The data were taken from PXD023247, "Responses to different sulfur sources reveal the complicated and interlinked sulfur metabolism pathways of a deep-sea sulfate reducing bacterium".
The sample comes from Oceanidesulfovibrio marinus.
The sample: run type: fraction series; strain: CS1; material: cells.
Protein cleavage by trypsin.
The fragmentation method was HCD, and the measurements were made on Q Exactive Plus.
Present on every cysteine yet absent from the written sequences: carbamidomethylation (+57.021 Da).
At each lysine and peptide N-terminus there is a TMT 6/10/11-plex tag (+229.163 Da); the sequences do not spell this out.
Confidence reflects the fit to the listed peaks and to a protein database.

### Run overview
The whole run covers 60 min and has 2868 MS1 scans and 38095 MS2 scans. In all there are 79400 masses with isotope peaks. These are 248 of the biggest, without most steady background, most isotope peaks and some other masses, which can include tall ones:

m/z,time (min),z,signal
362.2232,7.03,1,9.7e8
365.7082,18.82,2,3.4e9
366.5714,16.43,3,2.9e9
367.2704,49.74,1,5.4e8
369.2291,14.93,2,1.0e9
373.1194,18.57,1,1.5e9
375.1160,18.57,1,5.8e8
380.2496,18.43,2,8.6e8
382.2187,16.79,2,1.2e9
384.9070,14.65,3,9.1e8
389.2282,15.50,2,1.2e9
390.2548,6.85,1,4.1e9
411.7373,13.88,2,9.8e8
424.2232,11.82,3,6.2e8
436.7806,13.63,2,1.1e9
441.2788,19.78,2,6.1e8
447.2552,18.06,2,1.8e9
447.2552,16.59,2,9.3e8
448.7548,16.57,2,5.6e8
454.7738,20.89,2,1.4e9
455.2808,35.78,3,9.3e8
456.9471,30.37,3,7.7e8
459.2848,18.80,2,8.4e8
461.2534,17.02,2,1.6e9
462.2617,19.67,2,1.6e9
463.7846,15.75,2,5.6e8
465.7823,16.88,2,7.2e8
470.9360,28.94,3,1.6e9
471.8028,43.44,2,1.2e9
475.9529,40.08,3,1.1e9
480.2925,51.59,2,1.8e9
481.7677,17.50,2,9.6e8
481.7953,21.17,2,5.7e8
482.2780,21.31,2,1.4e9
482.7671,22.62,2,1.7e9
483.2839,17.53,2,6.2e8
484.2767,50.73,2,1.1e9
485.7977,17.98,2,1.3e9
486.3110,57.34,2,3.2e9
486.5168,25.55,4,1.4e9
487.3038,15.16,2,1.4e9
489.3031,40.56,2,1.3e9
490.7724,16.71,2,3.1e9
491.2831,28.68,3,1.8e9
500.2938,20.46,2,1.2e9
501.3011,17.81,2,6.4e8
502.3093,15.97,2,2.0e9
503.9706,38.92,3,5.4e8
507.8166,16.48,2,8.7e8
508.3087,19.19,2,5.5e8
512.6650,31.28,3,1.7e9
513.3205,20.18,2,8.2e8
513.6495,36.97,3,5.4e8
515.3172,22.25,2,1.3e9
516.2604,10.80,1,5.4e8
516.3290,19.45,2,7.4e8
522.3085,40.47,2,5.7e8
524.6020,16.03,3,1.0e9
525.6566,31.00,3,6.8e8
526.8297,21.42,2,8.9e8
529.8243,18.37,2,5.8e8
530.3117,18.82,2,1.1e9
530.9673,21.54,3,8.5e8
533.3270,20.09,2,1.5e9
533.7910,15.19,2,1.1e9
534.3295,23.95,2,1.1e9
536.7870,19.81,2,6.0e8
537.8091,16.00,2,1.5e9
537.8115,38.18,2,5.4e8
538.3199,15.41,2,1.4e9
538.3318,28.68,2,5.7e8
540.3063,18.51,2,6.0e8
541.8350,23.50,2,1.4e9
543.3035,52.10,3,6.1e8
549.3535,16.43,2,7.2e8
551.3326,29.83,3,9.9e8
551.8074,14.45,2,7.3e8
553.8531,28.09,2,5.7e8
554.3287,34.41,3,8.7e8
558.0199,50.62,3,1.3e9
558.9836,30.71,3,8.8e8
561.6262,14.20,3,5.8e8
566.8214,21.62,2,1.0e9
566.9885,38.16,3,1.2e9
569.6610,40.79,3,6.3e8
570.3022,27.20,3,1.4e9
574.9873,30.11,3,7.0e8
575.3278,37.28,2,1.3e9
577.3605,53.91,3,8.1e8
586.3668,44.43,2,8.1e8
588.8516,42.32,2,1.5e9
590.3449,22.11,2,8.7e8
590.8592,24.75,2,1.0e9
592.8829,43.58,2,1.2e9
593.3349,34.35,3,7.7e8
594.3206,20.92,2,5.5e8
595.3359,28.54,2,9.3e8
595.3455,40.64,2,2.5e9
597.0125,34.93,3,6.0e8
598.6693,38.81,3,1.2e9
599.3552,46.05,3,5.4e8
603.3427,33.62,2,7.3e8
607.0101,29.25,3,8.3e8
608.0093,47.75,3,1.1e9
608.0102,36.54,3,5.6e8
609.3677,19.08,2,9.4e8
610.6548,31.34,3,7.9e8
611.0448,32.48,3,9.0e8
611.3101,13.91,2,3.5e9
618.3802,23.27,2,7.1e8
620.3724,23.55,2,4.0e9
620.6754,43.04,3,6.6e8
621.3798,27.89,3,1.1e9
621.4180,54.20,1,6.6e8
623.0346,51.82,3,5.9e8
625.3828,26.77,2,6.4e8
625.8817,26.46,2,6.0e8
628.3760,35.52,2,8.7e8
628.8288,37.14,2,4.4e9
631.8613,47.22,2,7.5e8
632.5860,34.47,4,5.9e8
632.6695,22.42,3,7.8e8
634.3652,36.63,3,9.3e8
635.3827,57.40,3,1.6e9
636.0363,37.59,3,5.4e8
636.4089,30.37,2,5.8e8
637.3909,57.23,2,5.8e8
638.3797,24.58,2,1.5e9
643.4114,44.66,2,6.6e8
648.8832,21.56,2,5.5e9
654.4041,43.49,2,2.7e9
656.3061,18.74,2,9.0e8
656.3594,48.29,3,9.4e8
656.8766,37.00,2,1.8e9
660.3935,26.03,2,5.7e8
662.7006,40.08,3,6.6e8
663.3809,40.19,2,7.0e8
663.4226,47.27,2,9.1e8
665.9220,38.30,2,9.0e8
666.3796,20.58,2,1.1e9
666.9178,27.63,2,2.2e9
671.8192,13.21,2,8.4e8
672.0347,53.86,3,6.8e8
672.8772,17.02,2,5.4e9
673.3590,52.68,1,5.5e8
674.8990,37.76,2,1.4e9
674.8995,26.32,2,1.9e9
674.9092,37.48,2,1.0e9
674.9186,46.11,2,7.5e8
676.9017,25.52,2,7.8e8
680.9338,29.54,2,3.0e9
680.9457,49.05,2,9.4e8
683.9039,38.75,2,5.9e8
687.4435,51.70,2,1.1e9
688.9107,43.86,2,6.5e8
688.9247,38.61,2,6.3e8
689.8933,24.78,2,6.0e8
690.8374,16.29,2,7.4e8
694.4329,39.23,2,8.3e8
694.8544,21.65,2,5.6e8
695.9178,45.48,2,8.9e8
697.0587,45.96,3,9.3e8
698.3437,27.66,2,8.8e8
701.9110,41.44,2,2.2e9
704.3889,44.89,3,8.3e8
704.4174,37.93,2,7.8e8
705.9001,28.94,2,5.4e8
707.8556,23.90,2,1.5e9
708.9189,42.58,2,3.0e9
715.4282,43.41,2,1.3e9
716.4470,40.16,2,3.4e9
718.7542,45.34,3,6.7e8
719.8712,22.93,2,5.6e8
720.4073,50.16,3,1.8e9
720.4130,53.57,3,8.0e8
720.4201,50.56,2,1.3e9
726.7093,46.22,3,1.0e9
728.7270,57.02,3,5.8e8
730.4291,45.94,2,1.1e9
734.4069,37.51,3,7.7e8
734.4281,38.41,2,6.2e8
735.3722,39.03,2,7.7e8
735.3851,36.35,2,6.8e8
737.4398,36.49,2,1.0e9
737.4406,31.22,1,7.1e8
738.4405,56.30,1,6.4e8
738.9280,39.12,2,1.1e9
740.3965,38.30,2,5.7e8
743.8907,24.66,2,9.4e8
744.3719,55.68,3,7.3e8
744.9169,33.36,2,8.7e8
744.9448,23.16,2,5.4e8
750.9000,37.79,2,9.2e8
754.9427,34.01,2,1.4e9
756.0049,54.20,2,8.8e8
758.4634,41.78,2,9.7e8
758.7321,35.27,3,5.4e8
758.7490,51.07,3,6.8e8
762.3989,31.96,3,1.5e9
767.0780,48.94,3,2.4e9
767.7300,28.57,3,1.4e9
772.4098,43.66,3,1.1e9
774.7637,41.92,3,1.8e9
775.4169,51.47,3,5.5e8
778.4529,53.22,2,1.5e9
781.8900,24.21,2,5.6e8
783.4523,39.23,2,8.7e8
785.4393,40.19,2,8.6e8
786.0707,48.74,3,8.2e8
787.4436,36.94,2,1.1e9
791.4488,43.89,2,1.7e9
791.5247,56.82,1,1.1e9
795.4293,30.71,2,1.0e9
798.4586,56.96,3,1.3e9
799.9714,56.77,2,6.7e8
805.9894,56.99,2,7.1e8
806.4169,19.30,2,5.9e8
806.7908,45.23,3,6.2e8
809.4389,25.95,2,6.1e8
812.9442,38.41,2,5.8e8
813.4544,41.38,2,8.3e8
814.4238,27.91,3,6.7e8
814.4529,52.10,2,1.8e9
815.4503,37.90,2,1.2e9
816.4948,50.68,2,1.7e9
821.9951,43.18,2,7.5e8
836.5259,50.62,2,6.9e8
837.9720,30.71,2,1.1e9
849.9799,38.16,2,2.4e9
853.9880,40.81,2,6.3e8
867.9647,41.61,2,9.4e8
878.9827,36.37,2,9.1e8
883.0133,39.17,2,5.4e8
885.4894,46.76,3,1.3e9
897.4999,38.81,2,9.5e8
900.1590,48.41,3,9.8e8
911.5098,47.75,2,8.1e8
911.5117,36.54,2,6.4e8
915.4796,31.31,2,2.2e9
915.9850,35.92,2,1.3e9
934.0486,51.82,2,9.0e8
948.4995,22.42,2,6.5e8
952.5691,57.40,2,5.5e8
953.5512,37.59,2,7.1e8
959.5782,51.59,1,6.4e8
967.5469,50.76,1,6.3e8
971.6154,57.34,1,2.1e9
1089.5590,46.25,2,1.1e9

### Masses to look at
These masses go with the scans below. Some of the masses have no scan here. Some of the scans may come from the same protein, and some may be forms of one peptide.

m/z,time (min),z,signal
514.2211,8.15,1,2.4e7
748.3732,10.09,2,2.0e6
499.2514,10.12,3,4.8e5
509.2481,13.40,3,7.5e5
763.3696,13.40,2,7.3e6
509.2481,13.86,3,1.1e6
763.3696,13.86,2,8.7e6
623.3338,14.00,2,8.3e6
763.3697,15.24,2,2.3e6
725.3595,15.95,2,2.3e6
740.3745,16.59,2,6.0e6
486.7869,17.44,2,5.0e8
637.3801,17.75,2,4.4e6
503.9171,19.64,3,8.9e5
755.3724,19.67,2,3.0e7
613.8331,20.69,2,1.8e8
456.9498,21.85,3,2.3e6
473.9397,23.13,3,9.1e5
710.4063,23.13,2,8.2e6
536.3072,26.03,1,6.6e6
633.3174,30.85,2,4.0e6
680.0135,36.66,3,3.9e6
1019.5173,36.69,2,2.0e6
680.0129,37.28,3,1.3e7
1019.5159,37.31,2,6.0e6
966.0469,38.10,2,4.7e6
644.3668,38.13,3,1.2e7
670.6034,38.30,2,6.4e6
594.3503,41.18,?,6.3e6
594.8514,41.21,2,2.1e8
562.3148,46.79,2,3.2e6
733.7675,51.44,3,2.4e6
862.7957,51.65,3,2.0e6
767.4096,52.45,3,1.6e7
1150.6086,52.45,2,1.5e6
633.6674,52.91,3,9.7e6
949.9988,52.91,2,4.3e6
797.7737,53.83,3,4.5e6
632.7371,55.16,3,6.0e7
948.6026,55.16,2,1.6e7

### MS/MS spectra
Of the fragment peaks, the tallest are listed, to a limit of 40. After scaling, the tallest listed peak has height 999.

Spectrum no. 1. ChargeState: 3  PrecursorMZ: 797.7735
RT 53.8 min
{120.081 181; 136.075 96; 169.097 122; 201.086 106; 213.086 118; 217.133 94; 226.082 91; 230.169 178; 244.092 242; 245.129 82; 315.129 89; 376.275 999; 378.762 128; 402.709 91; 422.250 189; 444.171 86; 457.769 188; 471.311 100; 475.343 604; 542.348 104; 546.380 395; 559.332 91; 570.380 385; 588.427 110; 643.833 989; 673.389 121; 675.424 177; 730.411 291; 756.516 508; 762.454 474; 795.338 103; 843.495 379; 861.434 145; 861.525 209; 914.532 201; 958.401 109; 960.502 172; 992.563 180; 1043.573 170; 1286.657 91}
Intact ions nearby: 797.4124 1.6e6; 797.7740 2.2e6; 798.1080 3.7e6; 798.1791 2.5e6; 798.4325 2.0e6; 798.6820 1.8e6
Labelled peaks:
y1 +K	376.275
y2 +V	475.343
y3 +A	546.380
y4 +E	675.424
y5 +S	762.454
y6 +V	861.525
y7 +M	992.563
b3 +VAA	471.311
b4 +A	542.348
b5 +M	673.389
b6 +G	730.411
b7 +I	843.495
b8 +A	914.532
b9 +E	1043.573
b11 +NE	1286.657
internal AE	201.086
internal EN-H2O	226.082
internal EN	244.092
internal IM	245.129
internal AEN	315.129
internal AENE	444.171
tag ion	230.169
First choice: VAAAMGIAENEIMVSEAVK
Est. probability: 99%
Alternatives: none in contention
Likely also present: TDM[Oxidation]SDYFTEADIPALVK/3 at m/z 797.41, with y3 588.427, y5 756.516, b5 795.338, b6 958.401

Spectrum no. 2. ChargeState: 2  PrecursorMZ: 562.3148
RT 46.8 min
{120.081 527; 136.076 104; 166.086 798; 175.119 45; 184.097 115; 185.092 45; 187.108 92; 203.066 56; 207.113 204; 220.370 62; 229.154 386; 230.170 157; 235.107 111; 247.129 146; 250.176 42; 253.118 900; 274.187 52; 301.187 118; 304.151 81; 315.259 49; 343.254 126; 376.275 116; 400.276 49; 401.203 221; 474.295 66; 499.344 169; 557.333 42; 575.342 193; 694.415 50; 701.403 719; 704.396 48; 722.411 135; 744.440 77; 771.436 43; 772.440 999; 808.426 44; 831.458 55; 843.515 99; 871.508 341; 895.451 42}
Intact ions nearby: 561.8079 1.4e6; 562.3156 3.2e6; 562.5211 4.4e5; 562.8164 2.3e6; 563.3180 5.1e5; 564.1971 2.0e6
Labelled peaks:
y1 +F	166.086
y2 +S	253.118
b1 +L	343.254
b2 +G	400.276
b3 +V	499.344
b5 +SD	701.403
b6 +A	772.440
b7 +V	871.508
y2-H2O	235.107
a1	315.259
a6	744.440
a7	843.515
internal VS	187.108
internal SD	203.066
imm. F	120.081
tag ion	230.170
First choice: LGVSDAVSF
Est. probability: 99%
Alternatives: none in contention

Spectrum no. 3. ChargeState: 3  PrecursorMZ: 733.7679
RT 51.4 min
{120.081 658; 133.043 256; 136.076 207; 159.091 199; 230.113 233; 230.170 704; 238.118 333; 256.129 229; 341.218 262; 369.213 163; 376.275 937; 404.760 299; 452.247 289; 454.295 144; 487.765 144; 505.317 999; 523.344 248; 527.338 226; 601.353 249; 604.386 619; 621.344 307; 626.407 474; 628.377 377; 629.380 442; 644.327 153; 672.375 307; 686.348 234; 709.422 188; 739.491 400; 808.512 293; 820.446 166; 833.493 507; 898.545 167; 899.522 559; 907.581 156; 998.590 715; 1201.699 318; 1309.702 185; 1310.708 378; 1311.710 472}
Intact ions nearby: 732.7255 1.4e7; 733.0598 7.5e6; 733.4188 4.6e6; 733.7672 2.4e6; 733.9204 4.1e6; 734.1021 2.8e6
Labelled peaks:
y1 +K	376.275
y2 +E	505.317
y3 +V	604.386
y5 +TQ	833.493
y9	1201.699
y9^2+	601.353
b3 +PSI	527.338
b4 +V	626.407
b5 +I	739.491
b6 +C	899.522
b7 +V	998.590
internal TQ	230.113
internal PTG-H2O	238.118
internal PTG	256.129
internal PTGI	369.213
imm. C(cam)	133.043
tag ion	230.170
First choice: PSIVICVPTGITQVEK
Est. probability: 99%
Alternatives: none in contention

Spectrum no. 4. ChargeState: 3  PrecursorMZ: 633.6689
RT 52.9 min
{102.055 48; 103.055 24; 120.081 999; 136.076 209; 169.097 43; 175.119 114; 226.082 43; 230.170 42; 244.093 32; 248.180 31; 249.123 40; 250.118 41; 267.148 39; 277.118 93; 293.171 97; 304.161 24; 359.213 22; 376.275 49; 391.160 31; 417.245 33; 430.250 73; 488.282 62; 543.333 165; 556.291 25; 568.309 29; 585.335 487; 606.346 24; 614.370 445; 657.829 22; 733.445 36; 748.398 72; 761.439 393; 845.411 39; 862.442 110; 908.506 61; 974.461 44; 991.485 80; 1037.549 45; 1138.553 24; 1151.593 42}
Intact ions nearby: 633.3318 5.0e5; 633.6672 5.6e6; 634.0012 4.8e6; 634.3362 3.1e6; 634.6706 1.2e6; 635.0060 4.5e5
Labelled peaks:
y1 +R	175.119
y2 +E	304.161
y3 +L	417.245
y4 +A	488.282
y5 +P	585.335
y5^2+	293.171
y6 +Y	748.398
y7 +N	862.442
y8 +E	991.485
y9 +F	1138.553
b1 +E	359.213
b2 +A	430.250
b3 +L	543.333
b4 +A	614.370
b5 +F	761.439
b6 +F	908.506
b7 +E	1037.549
b8 +N	1151.593
y5-NH3	568.309
y7-NH3	845.411
y8-NH3	974.461
a5	733.445
internal PA	169.097
internal EN-H2O	226.082
internal EN	244.093
internal FE-CO	249.123
internal FE	277.118
internal FEN	391.160
imm. E	102.055
imm. F	120.081
imm. Y	136.076
tag ion	230.170
First choice: EALAFFENYPALER
Est. probability: 99%
Alternatives: none in contention

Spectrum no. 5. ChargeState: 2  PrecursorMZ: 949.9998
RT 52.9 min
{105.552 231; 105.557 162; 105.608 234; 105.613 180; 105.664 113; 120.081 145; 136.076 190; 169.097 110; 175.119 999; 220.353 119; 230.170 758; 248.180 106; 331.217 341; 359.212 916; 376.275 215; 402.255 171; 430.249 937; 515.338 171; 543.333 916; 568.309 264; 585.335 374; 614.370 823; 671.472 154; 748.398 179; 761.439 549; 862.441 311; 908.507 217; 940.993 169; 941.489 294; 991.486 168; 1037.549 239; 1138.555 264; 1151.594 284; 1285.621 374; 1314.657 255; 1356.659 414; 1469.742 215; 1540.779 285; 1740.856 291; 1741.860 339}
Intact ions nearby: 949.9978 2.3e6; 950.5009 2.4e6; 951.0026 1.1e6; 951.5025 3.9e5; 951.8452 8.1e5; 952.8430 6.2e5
Same neutral mass as scan 4, in a different charge state and at about the same time. Recurring here: that scan's b7, b8, y1, y5, y6, y7, y8 and y9.
Labelled peaks:
y1 +R	175.119
y5	585.335
y6 +Y	748.398
y7 +N	862.441
y8 +E	991.486
y9 +F	1138.555
y10 +F	1285.621
y11 +A	1356.659
y12 +L	1469.742
y13 +A	1540.779
b1 +E	359.212
b2 +A	430.249
b3 +L	543.333
b4 +A	614.370
b5 +F	761.439
b6 +F	908.507
b7 +E	1037.549
b8 +N	1151.594
b9 +Y	1314.657
y5-NH3	568.309
a1	331.217
a2	402.255
a3	515.338
precursor-H2O^2+	940.993
precursor-NH3^2+	941.489
internal PA	169.097
imm. F	120.081
imm. Y	136.076
tag ion	230.170
First choice: EALAFFENYPALER
Est. probability: 99%
Alternatives: none in contention

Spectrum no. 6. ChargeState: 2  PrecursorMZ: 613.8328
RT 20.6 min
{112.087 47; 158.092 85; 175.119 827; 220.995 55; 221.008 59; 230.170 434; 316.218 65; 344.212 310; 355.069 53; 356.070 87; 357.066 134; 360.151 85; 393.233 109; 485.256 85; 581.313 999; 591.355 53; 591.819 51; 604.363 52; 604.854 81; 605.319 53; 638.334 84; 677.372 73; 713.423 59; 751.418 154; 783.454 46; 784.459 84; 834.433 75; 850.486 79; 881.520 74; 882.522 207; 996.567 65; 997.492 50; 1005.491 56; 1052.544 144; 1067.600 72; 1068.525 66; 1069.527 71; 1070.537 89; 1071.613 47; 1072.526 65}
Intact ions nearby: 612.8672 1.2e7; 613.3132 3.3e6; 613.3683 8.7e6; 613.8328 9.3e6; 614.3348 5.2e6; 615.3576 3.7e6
Labelled peaks:
y1 +R	175.119
y8	834.433
b1 +Y	393.233
b4 +TGS	638.334
b5 +I	751.418
b6 +V	850.486
b8 +SD	1052.544
y1-NH3	158.092
y3-NH3	360.151
precursor-NH3^2+	605.319
imm. R-NH3	112.087
tag ion	230.170
First choice: YTGSIVSDR
Est. probability: 99%
Alternatives: none in contention

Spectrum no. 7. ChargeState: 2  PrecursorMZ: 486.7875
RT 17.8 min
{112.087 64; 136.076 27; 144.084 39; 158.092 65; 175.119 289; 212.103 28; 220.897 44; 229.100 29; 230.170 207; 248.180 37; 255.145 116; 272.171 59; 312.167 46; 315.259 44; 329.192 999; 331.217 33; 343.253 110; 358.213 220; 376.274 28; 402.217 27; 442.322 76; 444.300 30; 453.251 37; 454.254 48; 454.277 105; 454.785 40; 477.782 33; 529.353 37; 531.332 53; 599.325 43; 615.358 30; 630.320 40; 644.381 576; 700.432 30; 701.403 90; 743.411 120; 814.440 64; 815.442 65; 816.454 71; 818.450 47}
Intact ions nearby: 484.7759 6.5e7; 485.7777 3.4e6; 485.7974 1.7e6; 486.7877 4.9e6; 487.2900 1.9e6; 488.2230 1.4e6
Labelled peaks:
y1 +R	175.119
y2 +P	272.171
y3 +G	329.192
y6 +VSD	630.320
b1 +L	343.253
b2 +V	442.322
b3 +S	529.353
b4 +D	644.381
b5 +G	701.403
y1-NH3	158.092
y2-NH3	255.145
y3-NH3	312.167
a1	315.259
precursor-H2O^2+	477.782
imm. R-NH3	112.087
tag ion	230.170
First choice: LVSDGPR
Est. probability: 99%
Alternatives: none in contention

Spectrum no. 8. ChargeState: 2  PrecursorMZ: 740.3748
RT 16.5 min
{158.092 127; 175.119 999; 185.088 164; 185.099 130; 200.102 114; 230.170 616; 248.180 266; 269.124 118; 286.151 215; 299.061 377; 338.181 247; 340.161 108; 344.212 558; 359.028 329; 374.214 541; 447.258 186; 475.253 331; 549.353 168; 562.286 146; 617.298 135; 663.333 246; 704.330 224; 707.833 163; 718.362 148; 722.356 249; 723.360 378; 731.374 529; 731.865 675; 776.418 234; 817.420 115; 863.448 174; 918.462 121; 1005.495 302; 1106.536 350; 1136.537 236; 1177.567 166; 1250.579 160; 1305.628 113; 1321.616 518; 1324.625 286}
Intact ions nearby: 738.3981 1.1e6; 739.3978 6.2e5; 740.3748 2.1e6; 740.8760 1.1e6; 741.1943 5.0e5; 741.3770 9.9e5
Labelled peaks:
y1 +R	175.119
y3 +AQ	374.214
y6 +GGE	617.298
y7 +S	704.330
y8 +L	817.420
y9 +T	918.462
y10 +S	1005.495
y11 +M	1136.537
b1 +N	344.212
b2 +M	475.253
b3 +S	562.286
b4 +T	663.333
b5 +L	776.418
b6 +S	863.448
b9 +GGE	1106.536
b10 +A	1177.567
b11 +Q	1305.628
y1-NH3	158.092
y2-NH3	286.151
a2	447.258
precursor-H2O^2+	731.374
precursor-NH3^2+	731.865
internal AQ	200.102
tag ion	230.170
First choice: NMSTLSGGEAQR
Est. probability: 99%
Alternatives: none in contention

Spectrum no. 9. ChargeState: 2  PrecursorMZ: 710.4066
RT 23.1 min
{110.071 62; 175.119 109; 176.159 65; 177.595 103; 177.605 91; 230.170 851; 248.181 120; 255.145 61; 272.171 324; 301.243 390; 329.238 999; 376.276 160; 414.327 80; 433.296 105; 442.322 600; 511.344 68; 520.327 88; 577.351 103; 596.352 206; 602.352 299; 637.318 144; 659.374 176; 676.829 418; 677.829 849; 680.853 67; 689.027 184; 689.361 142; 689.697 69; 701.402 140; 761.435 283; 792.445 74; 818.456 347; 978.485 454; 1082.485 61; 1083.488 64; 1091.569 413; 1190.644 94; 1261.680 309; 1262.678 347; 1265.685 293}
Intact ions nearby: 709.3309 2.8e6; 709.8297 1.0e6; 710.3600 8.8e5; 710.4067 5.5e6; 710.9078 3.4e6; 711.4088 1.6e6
Labelled peaks:
y1 +K	376.276
y2 +G	433.296
y3 +S	520.327
y4 +G	577.351
y6 +PS	761.435
y7 +G	818.456
y8 +C	978.485
y9 +I	1091.569
b1 +V	329.238
b2 +I	442.322
b3 +C	602.352
b4 +G	659.374
a1	301.243
a2	414.327
precursor-H2O^2+	701.402
tag ion	230.170
First choice: VICGPSGSGK
Est. probability: 99%
Alternatives: none in contention

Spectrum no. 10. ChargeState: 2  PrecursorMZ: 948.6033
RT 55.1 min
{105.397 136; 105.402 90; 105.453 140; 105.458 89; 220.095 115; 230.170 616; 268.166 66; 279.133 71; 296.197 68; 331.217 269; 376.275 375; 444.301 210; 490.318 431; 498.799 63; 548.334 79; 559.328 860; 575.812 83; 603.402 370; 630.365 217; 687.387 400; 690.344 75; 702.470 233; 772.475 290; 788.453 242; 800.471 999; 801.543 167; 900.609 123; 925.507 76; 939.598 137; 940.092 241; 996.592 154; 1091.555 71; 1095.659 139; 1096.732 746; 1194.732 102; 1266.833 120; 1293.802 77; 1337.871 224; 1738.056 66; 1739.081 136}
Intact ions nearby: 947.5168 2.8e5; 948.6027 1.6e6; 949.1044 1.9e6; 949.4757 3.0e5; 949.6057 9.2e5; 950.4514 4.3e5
Labelled peaks:
y1 +K	376.275
y2 +N	490.318
y3 +I	603.402
y4 +V	702.470
y5 +V	801.543
y6 +V	900.609
y8 +PV	1096.732
y10 +GL	1266.833
y11 +A	1337.871
b1 +T	331.217
b2 +L	444.301
b3 +D	559.328
b4 +A	630.365
b5 +G	687.387
b6 +L	800.471
b8 +PV	996.592
b9 +V	1095.659
b10 +V	1194.732
b11 +V	1293.802
a6	772.475
precursor-H2O^2+	939.598
precursor-NH3^2+	940.092
internal GLP	268.166
internal PVV	296.197
tag ion	230.170
First choice: TLDAGLPVVVVINK
Est. probability: 99%
Alternatives: none in contention

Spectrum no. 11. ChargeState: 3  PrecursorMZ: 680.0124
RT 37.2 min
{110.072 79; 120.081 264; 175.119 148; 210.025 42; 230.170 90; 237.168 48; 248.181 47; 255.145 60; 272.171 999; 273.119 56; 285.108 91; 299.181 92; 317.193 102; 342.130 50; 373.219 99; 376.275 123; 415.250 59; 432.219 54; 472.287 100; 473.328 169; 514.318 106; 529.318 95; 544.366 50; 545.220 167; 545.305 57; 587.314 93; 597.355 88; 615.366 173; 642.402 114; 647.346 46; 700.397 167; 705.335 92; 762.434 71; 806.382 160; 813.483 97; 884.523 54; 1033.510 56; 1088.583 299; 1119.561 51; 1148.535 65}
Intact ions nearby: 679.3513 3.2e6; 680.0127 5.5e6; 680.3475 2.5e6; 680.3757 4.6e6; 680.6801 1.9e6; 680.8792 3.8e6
Labelled peaks:
y1 +R	175.119
y3 +AA	317.193
y4 +D	432.219
y5 +I	545.305
y6 +C	705.335
y7 +T	806.382
y10 +GGL	1033.510
y11 +N[Deamidated]	1148.535
b2 +AN	415.250
b3 +V	514.318
b4 +T	615.366
b5 +F	762.434
b9	1119.561
y3-H2O	299.181
b4-H2O	597.355
imm. F	120.081
tag ion	230.170
First choice: ANVTFQN[Deamidated]GGLTCIDAAR
Est. probability: 99%
Alternatives: none in contention

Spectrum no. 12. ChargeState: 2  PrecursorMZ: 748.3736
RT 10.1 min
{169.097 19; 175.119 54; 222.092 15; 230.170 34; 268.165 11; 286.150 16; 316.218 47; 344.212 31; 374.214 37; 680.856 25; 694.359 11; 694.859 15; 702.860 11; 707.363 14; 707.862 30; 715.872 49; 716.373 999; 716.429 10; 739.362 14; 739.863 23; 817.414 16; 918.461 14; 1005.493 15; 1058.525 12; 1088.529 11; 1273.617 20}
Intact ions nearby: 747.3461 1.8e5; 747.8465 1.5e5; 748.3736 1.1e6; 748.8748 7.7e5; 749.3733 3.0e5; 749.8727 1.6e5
Compared with scan 8, the neutral mass is about 16.00 Da heavier. Shared peaks include that scan's b1, y1, y3, y8, y9 and y10.
Labelled peaks:
y1 +R	175.119
y3 +AQ	374.214
y8	817.414
y9 +T	918.461
y10 +S	1005.493
b1 +N	344.212
y2-NH3	286.150
y11-CH4SO	1088.529
b9-CH4SO	1058.525
a1	316.218
precursor-CH4SO^2+	716.373
precursor-H2O^2+	739.362
precursor-NH3^2+	739.863
tag ion	230.170
First choice: NM[Oxidation]STLSGGEAQR
Est. probability: 99%
Alternatives: none in contention

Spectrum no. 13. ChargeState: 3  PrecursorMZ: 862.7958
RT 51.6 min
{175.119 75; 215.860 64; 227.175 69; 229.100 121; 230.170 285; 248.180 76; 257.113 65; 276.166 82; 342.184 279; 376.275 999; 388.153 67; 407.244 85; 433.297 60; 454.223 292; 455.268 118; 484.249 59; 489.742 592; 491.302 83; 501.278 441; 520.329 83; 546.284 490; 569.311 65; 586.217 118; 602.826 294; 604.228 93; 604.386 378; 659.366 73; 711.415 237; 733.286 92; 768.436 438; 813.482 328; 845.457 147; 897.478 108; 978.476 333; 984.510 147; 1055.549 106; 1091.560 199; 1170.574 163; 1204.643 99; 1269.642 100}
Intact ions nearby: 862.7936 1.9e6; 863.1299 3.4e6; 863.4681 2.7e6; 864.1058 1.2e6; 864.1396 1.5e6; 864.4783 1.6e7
Labelled peaks:
y1 +R	175.119
y2 +T	276.166
y4 +PQ	501.278
y6 +PL	711.415
y7 +G	768.436
y8 +E	897.478
y9 +S	984.510
y10 +A	1055.549
y11 +D	1170.574
y12 +V	1269.642
b8	978.476
b9 +L	1091.560
b10 +L	1204.643
y4-NH3	484.249
tag ion	230.170
First choice: SLSM[Oxidation]ADGALLLVDASEGPLPQTR
Est. probability: 99%
Alternatives: none in contention

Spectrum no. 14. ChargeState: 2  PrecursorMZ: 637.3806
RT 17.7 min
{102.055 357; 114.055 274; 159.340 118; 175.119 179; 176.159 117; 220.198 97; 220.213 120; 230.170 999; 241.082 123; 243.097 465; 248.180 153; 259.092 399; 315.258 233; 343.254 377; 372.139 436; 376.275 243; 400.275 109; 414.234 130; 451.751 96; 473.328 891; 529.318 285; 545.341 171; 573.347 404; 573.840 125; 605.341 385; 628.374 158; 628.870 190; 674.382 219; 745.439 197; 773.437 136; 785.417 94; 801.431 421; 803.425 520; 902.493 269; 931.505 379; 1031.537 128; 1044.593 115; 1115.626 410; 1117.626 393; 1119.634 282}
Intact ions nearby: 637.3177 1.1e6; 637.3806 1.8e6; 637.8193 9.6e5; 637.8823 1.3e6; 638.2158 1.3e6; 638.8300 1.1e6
Labelled peaks:
y1 +K	376.275
y2 +P	473.328
y5 +SGQ	745.439
y7 +GE	931.505
b1 +I	343.254
b2 +G	400.275
b3 +E	529.318
b6 +SGQ	801.431
a1	315.258
a6	773.437
precursor-H2O^2+	628.374
precursor-NH3^2+	628.870
imm. E	102.055
tag ion	230.170
First choice: IGESGQPK
Est. probability: 99%
Alternatives: none in contention

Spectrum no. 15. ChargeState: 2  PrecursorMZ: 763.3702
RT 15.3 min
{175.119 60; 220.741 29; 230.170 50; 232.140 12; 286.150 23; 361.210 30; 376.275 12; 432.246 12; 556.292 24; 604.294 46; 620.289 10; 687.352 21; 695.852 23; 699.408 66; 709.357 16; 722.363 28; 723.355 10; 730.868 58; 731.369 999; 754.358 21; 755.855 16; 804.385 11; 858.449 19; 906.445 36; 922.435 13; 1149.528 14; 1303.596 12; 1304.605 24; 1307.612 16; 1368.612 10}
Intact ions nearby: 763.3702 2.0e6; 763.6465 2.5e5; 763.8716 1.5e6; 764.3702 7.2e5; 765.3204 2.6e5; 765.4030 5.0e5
Labelled peaks:
y1 +R	175.119
y8	922.435
b1 +M	361.210
b2 +A	432.246
b4 +GD	604.294
y2-NH3	286.150
precursor-CH4SO^2+	731.369
precursor-H2O^2+	754.358
tag ion	230.170
First choice: MAGDGM[Oxidation]NSTIQR
Est. probability: 80%
Alternatives: M[Oxidation]AGDGMNSTIQR, 10%
Positional isomers that this scan does not fully resolve.

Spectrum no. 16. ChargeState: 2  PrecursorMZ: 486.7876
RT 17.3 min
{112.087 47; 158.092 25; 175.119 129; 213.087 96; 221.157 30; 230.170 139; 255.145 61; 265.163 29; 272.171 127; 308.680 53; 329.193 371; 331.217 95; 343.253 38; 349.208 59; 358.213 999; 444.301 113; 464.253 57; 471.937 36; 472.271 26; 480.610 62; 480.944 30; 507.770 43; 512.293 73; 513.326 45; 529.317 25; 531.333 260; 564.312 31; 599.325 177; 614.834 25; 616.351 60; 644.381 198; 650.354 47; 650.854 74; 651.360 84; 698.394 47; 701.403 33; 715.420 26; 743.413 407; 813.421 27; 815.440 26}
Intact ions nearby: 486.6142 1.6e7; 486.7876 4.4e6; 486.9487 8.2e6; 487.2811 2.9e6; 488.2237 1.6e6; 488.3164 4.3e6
The same precursor as scan 7. Shared peaks include scan 7's b1, b4, b5, y1, y2 and y3.
Labelled peaks:
y1 +R	175.119
y2 +P	272.171
y3 +G	329.193
b1 +L	343.253
b4 +VSD	644.381
b5 +G	701.403
y1-NH3	158.092
y2-NH3	255.145
imm. R-NH3	112.087
tag ion	230.170
First choice: LVSDGPR
Est. probability: 98%
Alternatives: none in contention
Likely also present: TLSPDVSTRPR/3 at m/z 486.61, with b2 444.301, y4 529.317, b3 531.333, y5 616.351, y6 715.420, b5 743.413

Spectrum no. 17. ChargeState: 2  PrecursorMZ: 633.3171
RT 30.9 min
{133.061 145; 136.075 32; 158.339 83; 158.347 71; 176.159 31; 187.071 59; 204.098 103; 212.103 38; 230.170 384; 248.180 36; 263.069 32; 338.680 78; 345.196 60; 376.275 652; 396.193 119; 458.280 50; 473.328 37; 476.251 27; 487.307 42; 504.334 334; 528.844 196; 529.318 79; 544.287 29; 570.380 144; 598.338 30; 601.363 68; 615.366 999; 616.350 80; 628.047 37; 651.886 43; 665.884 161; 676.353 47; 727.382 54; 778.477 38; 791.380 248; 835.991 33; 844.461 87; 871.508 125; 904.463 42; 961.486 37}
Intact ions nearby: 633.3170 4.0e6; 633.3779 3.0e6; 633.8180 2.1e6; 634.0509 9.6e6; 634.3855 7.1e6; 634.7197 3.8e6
Labelled peaks:
y1 +N	133.061
y2 +A	204.098
b1 +D	345.196
b2 +L	458.280
b3 +A	529.318
b4 +M[Oxidation]	676.353
b5 +D	791.380
b6 +L	904.463
b7 +G	961.486
y2-NH3	187.071
b5-CH4SO	727.382
tag ion	230.170
First choice: DLAM[Oxidation]DLGTAN
Est. probability: 99%
Alternatives: none in contention

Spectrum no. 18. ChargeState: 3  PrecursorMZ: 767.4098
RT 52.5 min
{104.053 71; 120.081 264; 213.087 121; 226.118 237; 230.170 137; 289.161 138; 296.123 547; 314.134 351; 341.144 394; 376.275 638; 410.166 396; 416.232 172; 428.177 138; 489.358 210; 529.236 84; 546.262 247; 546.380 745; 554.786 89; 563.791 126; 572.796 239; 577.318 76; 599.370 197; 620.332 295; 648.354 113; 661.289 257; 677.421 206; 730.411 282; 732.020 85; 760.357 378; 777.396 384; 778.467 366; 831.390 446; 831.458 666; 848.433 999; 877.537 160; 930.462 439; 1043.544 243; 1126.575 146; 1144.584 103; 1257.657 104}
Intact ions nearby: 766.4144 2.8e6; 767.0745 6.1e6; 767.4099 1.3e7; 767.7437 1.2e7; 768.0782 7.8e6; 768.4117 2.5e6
Labelled peaks:
y3 +GGR	289.161
y5 +QE	546.262
y6 +D	661.289
y7 +V	760.357
y8 +A	831.390
y9 +V	930.462
b4	599.370
b5 +M	730.411
b6 +T	831.458
b8 +PD	1043.544
b9 +T	1144.584
b10 +L	1257.657
y5-NH3	529.236
y12-H2O^2+	620.332
y15-NH3^2+	777.396
b9-H2O	1126.575
internal TPD-H2O	296.123
internal TPD	314.134
imm. M	104.053
tag ion	230.170
First choice: GLQAMTPDTLLVAVDQEGGR
Est. probability: 99%
Alternatives: none in contention
Likely also present: EAFAEAPQDSFVTMGIK/3 at m/z 767.08, with y1 376.275, y2 489.358, y3 546.380, b3 577.318, b4 648.354, y4 677.421, y5 778.467, b6 848.433, y6 877.537

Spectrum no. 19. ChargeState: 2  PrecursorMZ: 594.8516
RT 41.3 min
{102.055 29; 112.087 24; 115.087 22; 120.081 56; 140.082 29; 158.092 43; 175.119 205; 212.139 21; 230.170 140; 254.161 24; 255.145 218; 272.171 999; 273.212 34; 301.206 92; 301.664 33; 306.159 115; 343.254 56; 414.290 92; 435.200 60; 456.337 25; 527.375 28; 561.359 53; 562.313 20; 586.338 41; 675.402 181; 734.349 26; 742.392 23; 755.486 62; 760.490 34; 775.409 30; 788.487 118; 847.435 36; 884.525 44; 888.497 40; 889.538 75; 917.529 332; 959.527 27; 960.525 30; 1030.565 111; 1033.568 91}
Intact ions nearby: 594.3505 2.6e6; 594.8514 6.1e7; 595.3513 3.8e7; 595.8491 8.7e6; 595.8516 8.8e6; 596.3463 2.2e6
Labelled peaks:
y1 +R	175.119
y2 +P	272.171
y6	775.409
y7 +L	888.497
b1 +A	301.206
b2 +L	414.290
b3 +F	561.359
b4 +N	675.402
b5 +L	788.487
b6 +E	917.529
y1-NH3	158.092
y2-H2O	254.161
y2-NH3	255.145
y5-NH3^2+	306.159
a1	273.212
a5	760.490
a6	889.538
precursor-NH3^2+	586.338
imm. E	102.055
imm. R-NH3	112.087
imm. F	120.081
tag ion	230.170
First choice: ALFNLEPR
Est. probability: 99%
Alternatives: none in contention

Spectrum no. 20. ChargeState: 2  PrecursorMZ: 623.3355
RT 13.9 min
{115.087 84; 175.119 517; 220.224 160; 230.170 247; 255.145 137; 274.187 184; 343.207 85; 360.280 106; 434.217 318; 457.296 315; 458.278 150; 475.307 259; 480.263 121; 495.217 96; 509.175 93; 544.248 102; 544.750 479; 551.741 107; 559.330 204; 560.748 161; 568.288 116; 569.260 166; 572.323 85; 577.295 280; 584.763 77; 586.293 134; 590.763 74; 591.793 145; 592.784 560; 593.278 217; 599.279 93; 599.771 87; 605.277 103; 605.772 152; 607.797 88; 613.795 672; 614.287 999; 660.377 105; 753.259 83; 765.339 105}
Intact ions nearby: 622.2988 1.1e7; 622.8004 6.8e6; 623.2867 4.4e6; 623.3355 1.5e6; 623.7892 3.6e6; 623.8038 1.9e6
Labelled peaks:
y1 +R	175.119
y3 +AP	343.207
y5 +EN	586.293
b4	660.377
y2-NH3	255.145
y5-H2O	568.288
y5-NH3	569.260
tag ion	230.170
First choice: TITDENAPR
Est. probability: 55%
Alternatives: none in contention

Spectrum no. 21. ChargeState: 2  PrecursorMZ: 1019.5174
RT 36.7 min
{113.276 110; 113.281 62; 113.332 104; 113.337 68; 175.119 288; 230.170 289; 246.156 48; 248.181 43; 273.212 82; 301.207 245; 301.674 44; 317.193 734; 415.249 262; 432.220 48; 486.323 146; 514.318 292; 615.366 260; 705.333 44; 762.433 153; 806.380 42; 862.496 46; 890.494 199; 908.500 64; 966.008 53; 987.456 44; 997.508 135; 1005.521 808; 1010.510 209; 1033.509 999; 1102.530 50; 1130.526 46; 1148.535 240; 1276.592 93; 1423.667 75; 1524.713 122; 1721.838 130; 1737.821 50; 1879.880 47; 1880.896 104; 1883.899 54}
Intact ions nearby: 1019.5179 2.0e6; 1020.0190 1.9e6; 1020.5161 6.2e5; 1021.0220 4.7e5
The same neutral mass as scan 11, at another charge and at about the same time. Shared peaks include scan 11's b5, y1, y3, y4, y6, y7, y10 and y11.
Labelled peaks:
y1 +R	175.119
y2 +A	246.156
y3 +A	317.193
y4 +D	432.220
y6 +CI	705.333
y7 +T	806.380
y10 +GGL	1033.509
y11 +N[Deamidated]	1148.535
y12 +Q	1276.592
y13 +F	1423.667
y14 +T	1524.713
y16 +NV	1737.821
b1 +A	301.207
b2 +N	415.249
b3 +V	514.318
b4 +T	615.366
b5 +F	762.433
b6 +Q	890.494
b7 +N[Deamidated]	1005.521
b14	1721.838
y11-H2O	1130.526
b9-NH3	1102.530
a1	273.212
a3	486.323
a6	862.496
precursor-H2O^2+	1010.510
tag ion	230.170
First choice: ANVTFQN[Deamidated]GGLTCIDAAR
Est. probability: 99%
Alternatives: none in contention

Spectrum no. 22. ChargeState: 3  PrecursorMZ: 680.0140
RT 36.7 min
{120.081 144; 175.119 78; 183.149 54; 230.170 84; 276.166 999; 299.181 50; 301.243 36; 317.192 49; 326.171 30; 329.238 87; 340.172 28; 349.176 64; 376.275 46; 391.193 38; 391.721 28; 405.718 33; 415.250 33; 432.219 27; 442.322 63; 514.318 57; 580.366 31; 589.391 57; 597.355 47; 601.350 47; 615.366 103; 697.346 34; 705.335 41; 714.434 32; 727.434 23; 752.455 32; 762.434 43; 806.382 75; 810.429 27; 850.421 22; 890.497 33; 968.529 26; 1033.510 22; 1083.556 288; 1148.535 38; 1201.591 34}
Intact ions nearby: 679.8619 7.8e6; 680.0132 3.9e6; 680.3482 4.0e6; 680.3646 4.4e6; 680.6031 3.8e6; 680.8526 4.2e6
The same neutral mass as scan 21, at another charge and at about the same time. Shared peaks include scan 21's b6, y1, y3, y4, y6, y7, y10 and y11.
Labelled peaks:
y1 +R	175.119
y3 +AA	317.192
y4 +D	432.219
y6 +CI	705.335
y7 +T	806.382
y10 +GGL	1033.510
y11 +N[Deamidated]	1148.535
b2 +AN	415.250
b3 +V	514.318
b4 +T	615.366
b5 +F	762.434
b6 +Q	890.497
y3-H2O	299.181
b4-H2O	597.355
imm. F	120.081
tag ion	230.170
First choice: ANVTFQN[Deamidated]GGLTCIDAAR
Est. probability: 99%
Alternatives: none in contention

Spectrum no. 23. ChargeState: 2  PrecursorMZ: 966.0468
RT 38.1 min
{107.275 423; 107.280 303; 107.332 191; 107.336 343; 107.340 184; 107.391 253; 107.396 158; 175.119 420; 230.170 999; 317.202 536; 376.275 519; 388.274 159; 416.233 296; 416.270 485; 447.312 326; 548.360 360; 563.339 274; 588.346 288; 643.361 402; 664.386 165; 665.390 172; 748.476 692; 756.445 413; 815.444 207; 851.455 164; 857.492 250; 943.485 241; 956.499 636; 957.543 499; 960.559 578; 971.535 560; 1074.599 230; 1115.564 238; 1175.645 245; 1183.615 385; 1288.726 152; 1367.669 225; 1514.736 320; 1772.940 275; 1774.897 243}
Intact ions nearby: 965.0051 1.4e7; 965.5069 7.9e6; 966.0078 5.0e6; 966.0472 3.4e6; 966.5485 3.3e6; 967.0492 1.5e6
Labelled peaks:
y1 +K	376.275
y2 +A	447.312
y3 +T	548.360
y5 +SL	748.476
y7 +PD	960.559
y8 +N	1074.599
y9 +T	1175.645
y10 +L	1288.726
b2 +GE	416.233
b5 +GGL	643.361
b6 +L	756.445
b7 +T	857.492
b8 +N	971.535
b10 +PD	1183.615
tag ion	230.170
First choice: GEGGLLTNPDSLTAK
Est. probability: 99%
Alternatives: none in contention

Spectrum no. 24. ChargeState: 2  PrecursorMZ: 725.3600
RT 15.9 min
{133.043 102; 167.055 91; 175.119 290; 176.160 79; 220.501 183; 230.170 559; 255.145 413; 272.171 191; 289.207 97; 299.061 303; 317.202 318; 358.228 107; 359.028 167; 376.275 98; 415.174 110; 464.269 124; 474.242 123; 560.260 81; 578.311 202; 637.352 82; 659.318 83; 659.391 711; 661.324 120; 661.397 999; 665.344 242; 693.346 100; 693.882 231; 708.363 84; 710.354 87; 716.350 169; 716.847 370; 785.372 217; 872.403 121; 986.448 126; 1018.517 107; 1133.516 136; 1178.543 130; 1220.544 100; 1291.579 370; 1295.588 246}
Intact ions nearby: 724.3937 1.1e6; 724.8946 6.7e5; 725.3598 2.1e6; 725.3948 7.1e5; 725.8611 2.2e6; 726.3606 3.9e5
Labelled peaks:
y1 +R	175.119
y2 +P	272.171
y5 +GAC	560.260
y7 +PQ	785.372
y8 +S	872.403
y9 +N	986.448
y10 +F	1133.516
b1 +S	317.202
b2 +F	464.269
b3 +N	578.311
b4 +S	665.344
b8	1018.517
b9 +C	1178.543
y2-NH3	255.145
y3-NH3	415.174
a1	289.207
a4	637.352
precursor-H2O^2+	716.350
precursor-NH3^2+	716.847
imm. C(cam)	133.043
tag ion	230.170
First choice: SFNSPQGACPR
Est. probability: 99%
Alternatives: none in contention

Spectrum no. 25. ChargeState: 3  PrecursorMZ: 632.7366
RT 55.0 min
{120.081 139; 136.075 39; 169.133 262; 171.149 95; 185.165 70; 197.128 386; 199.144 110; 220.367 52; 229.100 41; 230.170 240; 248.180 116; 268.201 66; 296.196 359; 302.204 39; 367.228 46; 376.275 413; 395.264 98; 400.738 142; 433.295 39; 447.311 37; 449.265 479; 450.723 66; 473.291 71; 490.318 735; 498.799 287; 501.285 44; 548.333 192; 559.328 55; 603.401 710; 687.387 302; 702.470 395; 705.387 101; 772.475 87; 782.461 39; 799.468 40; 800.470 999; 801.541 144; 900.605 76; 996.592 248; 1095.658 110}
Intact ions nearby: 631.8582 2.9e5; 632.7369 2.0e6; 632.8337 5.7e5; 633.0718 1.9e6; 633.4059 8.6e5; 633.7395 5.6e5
The same neutral mass as scan 10, at another charge and at about the same time. The peaks in common include scan 10's b8, b9, y1, y2, y3, y4, y5 and y6.
Labelled peaks:
y1 +K	376.275
y2 +N	490.318
y3 +I	603.401
y3^2+	302.204
y4 +V	702.470
y5 +V	801.541
y6 +V	900.605
b3 +TLD	559.328
b5 +AG	687.387
b6 +L	800.470
b8 +PV	996.592
b9 +V	1095.658
y2-NH3	473.291
b6-H2O	782.461
a6	772.475
internal PV-CO	169.133
internal VV-CO	171.149
internal PV	197.128
internal VV	199.144
internal PVV	296.196
internal PVVV	395.264
tag ion	230.170
First choice: TLDAGLPVVVVINK
Est. probability: 99%
Alternatives: none in contention

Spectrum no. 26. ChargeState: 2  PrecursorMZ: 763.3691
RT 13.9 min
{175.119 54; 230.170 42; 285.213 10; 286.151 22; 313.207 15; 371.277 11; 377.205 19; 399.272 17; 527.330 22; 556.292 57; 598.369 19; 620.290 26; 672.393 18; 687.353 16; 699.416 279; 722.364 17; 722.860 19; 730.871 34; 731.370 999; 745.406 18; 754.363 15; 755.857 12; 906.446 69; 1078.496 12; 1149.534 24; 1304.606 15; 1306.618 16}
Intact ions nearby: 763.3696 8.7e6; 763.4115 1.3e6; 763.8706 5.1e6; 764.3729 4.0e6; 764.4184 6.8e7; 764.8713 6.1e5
Labelled peaks:
y1 +R	175.119
y8	906.446
y10 +GD	1078.496
y11 +A	1149.534
b1 +M[Oxidation]	377.205
b4 +AGD	620.290
y2-NH3	286.151
b4-CH4SO	556.292
precursor-CH4SO^2+	731.370
precursor-H2O^2+	754.363
tag ion	230.170
First choice: M[Oxidation]AGDGMNSTIQR
Est. probability: 90%
Alternatives: none in contention

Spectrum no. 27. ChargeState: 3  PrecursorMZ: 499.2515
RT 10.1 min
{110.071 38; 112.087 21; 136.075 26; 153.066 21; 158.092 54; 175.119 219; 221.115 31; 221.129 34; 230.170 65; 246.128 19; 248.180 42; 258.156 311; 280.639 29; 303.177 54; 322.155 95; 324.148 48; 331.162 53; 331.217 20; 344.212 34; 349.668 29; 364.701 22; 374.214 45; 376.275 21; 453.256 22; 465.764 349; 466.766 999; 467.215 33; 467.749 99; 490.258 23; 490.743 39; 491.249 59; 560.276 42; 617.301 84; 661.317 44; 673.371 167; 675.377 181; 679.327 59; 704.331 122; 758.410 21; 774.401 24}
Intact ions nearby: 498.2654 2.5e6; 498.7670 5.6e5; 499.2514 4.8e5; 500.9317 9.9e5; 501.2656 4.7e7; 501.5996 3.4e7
The same neutral mass as scan 12, at another charge and at about the same time. Recurring here: that scan's b1, y1 and y3.
Labelled peaks:
y1 +R	175.119
y2 +Q	303.177
y3 +A	374.214
y5 +GE	560.276
y6 +G	617.301
y7 +S	704.331
b1 +N	344.212
b2 +M[Oxidation]	491.249
b4 +ST	679.327
y1-NH3	158.092
b4-H2O	661.317
b5-H2O	774.401
imm. R-NH3	112.087
tag ion	230.170
First choice: NM[Oxidation]STLSGGEAQR
Est. probability: 99%
Alternatives: none in contention

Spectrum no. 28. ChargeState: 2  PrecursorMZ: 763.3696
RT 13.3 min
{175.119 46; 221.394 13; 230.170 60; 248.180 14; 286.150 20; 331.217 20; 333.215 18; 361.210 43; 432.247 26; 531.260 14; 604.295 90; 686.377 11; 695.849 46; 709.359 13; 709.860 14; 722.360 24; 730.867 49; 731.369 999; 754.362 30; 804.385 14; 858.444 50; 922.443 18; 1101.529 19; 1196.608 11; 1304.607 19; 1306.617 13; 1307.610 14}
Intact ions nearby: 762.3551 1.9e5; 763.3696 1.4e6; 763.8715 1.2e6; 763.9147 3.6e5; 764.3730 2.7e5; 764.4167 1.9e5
Labelled peaks:
y1 +R	175.119
y8	922.443
b1 +M	361.210
b2 +A	432.247
b4 +GD	604.295
y2-NH3	286.150
y8-CH4SO	858.444
y11-CH4SO	1101.529
a1	333.215
precursor-CH4SO^2+	731.369
precursor-H2O^2+	754.362
tag ion	230.170
First choice: MAGDGM[Oxidation]NSTIQR
Est. probability: 90%
Alternatives: none in contention

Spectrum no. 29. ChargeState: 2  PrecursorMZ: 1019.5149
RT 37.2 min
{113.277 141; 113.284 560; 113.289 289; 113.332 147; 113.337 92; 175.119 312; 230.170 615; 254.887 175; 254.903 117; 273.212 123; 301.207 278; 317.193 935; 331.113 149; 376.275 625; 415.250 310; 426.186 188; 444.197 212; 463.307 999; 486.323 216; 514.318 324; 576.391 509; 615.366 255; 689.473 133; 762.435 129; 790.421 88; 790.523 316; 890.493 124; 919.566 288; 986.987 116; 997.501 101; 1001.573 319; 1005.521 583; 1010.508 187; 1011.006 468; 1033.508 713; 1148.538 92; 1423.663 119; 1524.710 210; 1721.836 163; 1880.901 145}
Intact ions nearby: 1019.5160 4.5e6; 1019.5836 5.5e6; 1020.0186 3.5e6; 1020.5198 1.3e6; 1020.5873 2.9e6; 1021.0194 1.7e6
The same neutral mass as scan 11, at another charge and at about the same time. Shared peaks include scan 11's b2, b3, b4, b5, y1, y3, y10 and y11.
Labelled peaks:
y1 +R	175.119
y3 +AA	317.193
y10	1033.508
y11 +N[Deamidated]	1148.538
y13 +FQ	1423.663
y14 +T	1524.710
b1 +A	301.207
b2 +N	415.250
b3 +V	514.318
b4 +T	615.366
b5 +F	762.435
b6 +Q	890.493
b7 +N[Deamidated]	1005.521
b14	1721.836
a1	273.212
a3	486.323
precursor-H2O^2+	1010.508
precursor-NH3^2+	1011.006
tag ion	230.170
First choice: ANVTFQN[Deamidated]GGLTCIDAAR
Est. probability: 99%
Alternatives: none in contention

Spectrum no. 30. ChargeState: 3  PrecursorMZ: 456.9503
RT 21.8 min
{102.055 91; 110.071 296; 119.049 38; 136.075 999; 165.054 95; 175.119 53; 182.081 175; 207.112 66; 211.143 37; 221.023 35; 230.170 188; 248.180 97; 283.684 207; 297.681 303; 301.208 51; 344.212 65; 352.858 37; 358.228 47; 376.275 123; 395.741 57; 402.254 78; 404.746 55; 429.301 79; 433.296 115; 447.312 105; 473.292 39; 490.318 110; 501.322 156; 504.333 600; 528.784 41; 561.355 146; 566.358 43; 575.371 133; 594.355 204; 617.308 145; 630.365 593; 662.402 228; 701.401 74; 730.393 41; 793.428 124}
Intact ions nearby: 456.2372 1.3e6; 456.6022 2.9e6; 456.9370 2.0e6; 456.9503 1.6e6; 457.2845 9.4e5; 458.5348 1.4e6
Labelled peaks:
y1 +K	376.275
y2 +N	490.318
y3 +A	561.355
y4 +T	662.402
b1 +N	344.212
b3 +LH	594.355
b3^2+	297.681
b5^2+ +IT	404.746
y2-NH3	473.292
b5-H2O^2+	395.741
a2	429.301
a3	566.358
imm. H	110.071
tag ion	230.170
First choice: NLHITANK
Est. probability: 99%
Alternatives: none in contention

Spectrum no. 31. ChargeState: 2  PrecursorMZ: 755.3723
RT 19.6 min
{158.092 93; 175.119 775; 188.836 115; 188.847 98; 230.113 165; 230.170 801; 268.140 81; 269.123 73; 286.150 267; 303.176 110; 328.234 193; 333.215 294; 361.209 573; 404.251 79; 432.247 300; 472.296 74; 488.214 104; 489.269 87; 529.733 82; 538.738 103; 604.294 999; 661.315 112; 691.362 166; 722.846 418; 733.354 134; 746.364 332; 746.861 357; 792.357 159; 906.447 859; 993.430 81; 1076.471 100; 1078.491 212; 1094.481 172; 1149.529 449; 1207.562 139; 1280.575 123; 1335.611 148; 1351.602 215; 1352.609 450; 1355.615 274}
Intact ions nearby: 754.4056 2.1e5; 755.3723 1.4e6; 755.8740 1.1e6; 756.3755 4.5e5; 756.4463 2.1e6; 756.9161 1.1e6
Against scan 26, this peptide measures about 15.99 Da lighter. Shared peaks include scan 26's y1, y8, y10 and y11. Shifted by that mass: that scan's b1 to 361.209, b4 to 604.294.
Labelled peaks:
y1 +R	175.119
y2 +Q	303.176
y8	906.447
y10 +GD	1078.491
y11 +A	1149.529
b1 +M	361.209
b2 +A	432.247
b3 +G	489.269
b4 +D	604.294
b5 +G	661.315
b6 +M	792.357
b8 +NS	993.430
b9 +T	1094.481
b10 +I	1207.562
b11 +Q	1335.611
y1-NH3	158.092
y2-NH3	286.150
b9-H2O	1076.471
a1	333.215
a2	404.251
precursor-H2O^2+	746.364
precursor-NH3^2+	746.861
tag ion	230.170
First choice: MAGDGMNSTIQR
Est. probability: 99%
Alternatives: none in contention

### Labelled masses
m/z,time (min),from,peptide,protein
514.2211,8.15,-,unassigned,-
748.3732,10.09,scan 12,NM[Oxidation]STLSGGEAQR,uvrA
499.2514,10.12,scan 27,NM[Oxidation]STLSGGEAQR,uvrA
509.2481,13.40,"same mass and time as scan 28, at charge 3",MAGDGM[Oxidation]NSTIQR,mreB
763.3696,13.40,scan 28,MAGDGM[Oxidation]NSTIQR,mreB
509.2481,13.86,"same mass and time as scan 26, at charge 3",M[Oxidation]AGDGMNSTIQR,mreB
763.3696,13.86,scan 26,M[Oxidation]AGDGMNSTIQR,mreB
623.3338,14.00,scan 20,TITDENAPR (uncertain),"fabF, if the peptide is right"
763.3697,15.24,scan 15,MAGDGM[Oxidation]NSTIQR (site uncertain),mreB
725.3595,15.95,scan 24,SFNSPQGACPR,uvrA
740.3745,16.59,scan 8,NMSTLSGGEAQR,uvrA
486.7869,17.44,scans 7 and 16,LVSDGPR,fabF
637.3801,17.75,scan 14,IGESGQPK,typA
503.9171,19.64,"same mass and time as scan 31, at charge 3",MAGDGMNSTIQR,mreB
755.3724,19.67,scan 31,MAGDGMNSTIQR,mreB
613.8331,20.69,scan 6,YTGSIVSDR,typA
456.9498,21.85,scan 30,NLHITANK,fabF
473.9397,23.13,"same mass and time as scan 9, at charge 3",VICGPSGSGK,uvrA
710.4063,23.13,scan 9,VICGPSGSGK,uvrA
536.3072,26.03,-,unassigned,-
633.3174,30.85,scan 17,DLAM[Oxidation]DLGTAN,mreB
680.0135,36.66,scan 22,ANVTFQN[Deamidated]GGLTCIDAAR,Histidine phosphatase family protein (A0A6P1ZIA5)
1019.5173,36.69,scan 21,ANVTFQN[Deamidated]GGLTCIDAAR,Histidine phosphatase family protein (A0A6P1ZIA5)
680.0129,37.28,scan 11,ANVTFQN[Deamidated]GGLTCIDAAR,Histidine phosphatase family protein (A0A6P1ZIA5)
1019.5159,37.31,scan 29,ANVTFQN[Deamidated]GGLTCIDAAR,Histidine phosphatase family protein (A0A6P1ZIA5)
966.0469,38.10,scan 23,GEGGLLTNPDSLTAK,uvrA
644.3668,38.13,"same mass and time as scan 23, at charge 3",GEGGLLTNPDSLTAK,uvrA
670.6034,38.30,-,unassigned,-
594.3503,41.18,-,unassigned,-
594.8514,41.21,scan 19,ALFNLEPR,typA
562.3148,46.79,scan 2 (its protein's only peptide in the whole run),LGVSDAVSF,cysteine synthase (A0ABX6NFW0) (rests on one peptide)
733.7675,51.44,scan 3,PSIVICVPTGITQVEK,mreB
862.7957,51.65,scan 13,SLSM[Oxidation]ADGALLLVDASEGPLPQTR,typA
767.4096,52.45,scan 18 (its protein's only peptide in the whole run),GLQAMTPDTLLVAVDQEGGR,nagZ (rests on one peptide)
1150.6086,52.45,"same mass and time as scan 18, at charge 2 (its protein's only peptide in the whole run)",GLQAMTPDTLLVAVDQEGGR,nagZ (rests on one peptide)
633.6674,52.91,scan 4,EALAFFENYPALER,uvrA
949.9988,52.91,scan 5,EALAFFENYPALER,uvrA
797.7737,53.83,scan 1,VAAAMGIAENEIMVSEAVK,Histidine phosphatase family protein (A0A6P1ZIA5)
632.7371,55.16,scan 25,TLDAGLPVVVVINK,typA
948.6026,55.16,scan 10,TLDAGLPVVVVINK,typA

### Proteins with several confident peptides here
- Scans 1, 11, 21, 22 and 29: 2 peptides of Histidine phosphatase family protein (DQK91_11975, A0A6P1ZIA5). These scans cover residues 122-140 and 184-200 of its 223 residues.
- Scans 3, 15, 17, 26, 28 and 31: 3 peptides of Cell shape-determining protein MreB (mreB, A0A6P1ZIH9). These scans cover residues 13-22, 104-119 and 185-196 of its 341 residues.
- Scans 4, 5, 8, 9, 12, 23, 24 and 27: 5 peptides of UvrABC system protein A (uvrA, A0ABX6NF69). These scans cover residues 30-39, 269-279, 465-476, 561-575 and 777-790 of its 927 residues.
- Scans 6, 10, 13, 14, 19 and 25: 5 peptides of Large ribosomal subunit assembly factor BipA (typA, A0A6P1ZH34). These scans cover residues 89-111, 117-130, 240-247, 483-491 and 499-506 of its 609 residues.
- Scans 7, 16 and 30: 2 peptides of 3-oxoacyl-[acyl-carrier-protein] synthase 2 (fabF, A0ABX6NFX6). These scans cover residues 121-127 and 328-335 of its 413 residues. Scan 20 may belong here too.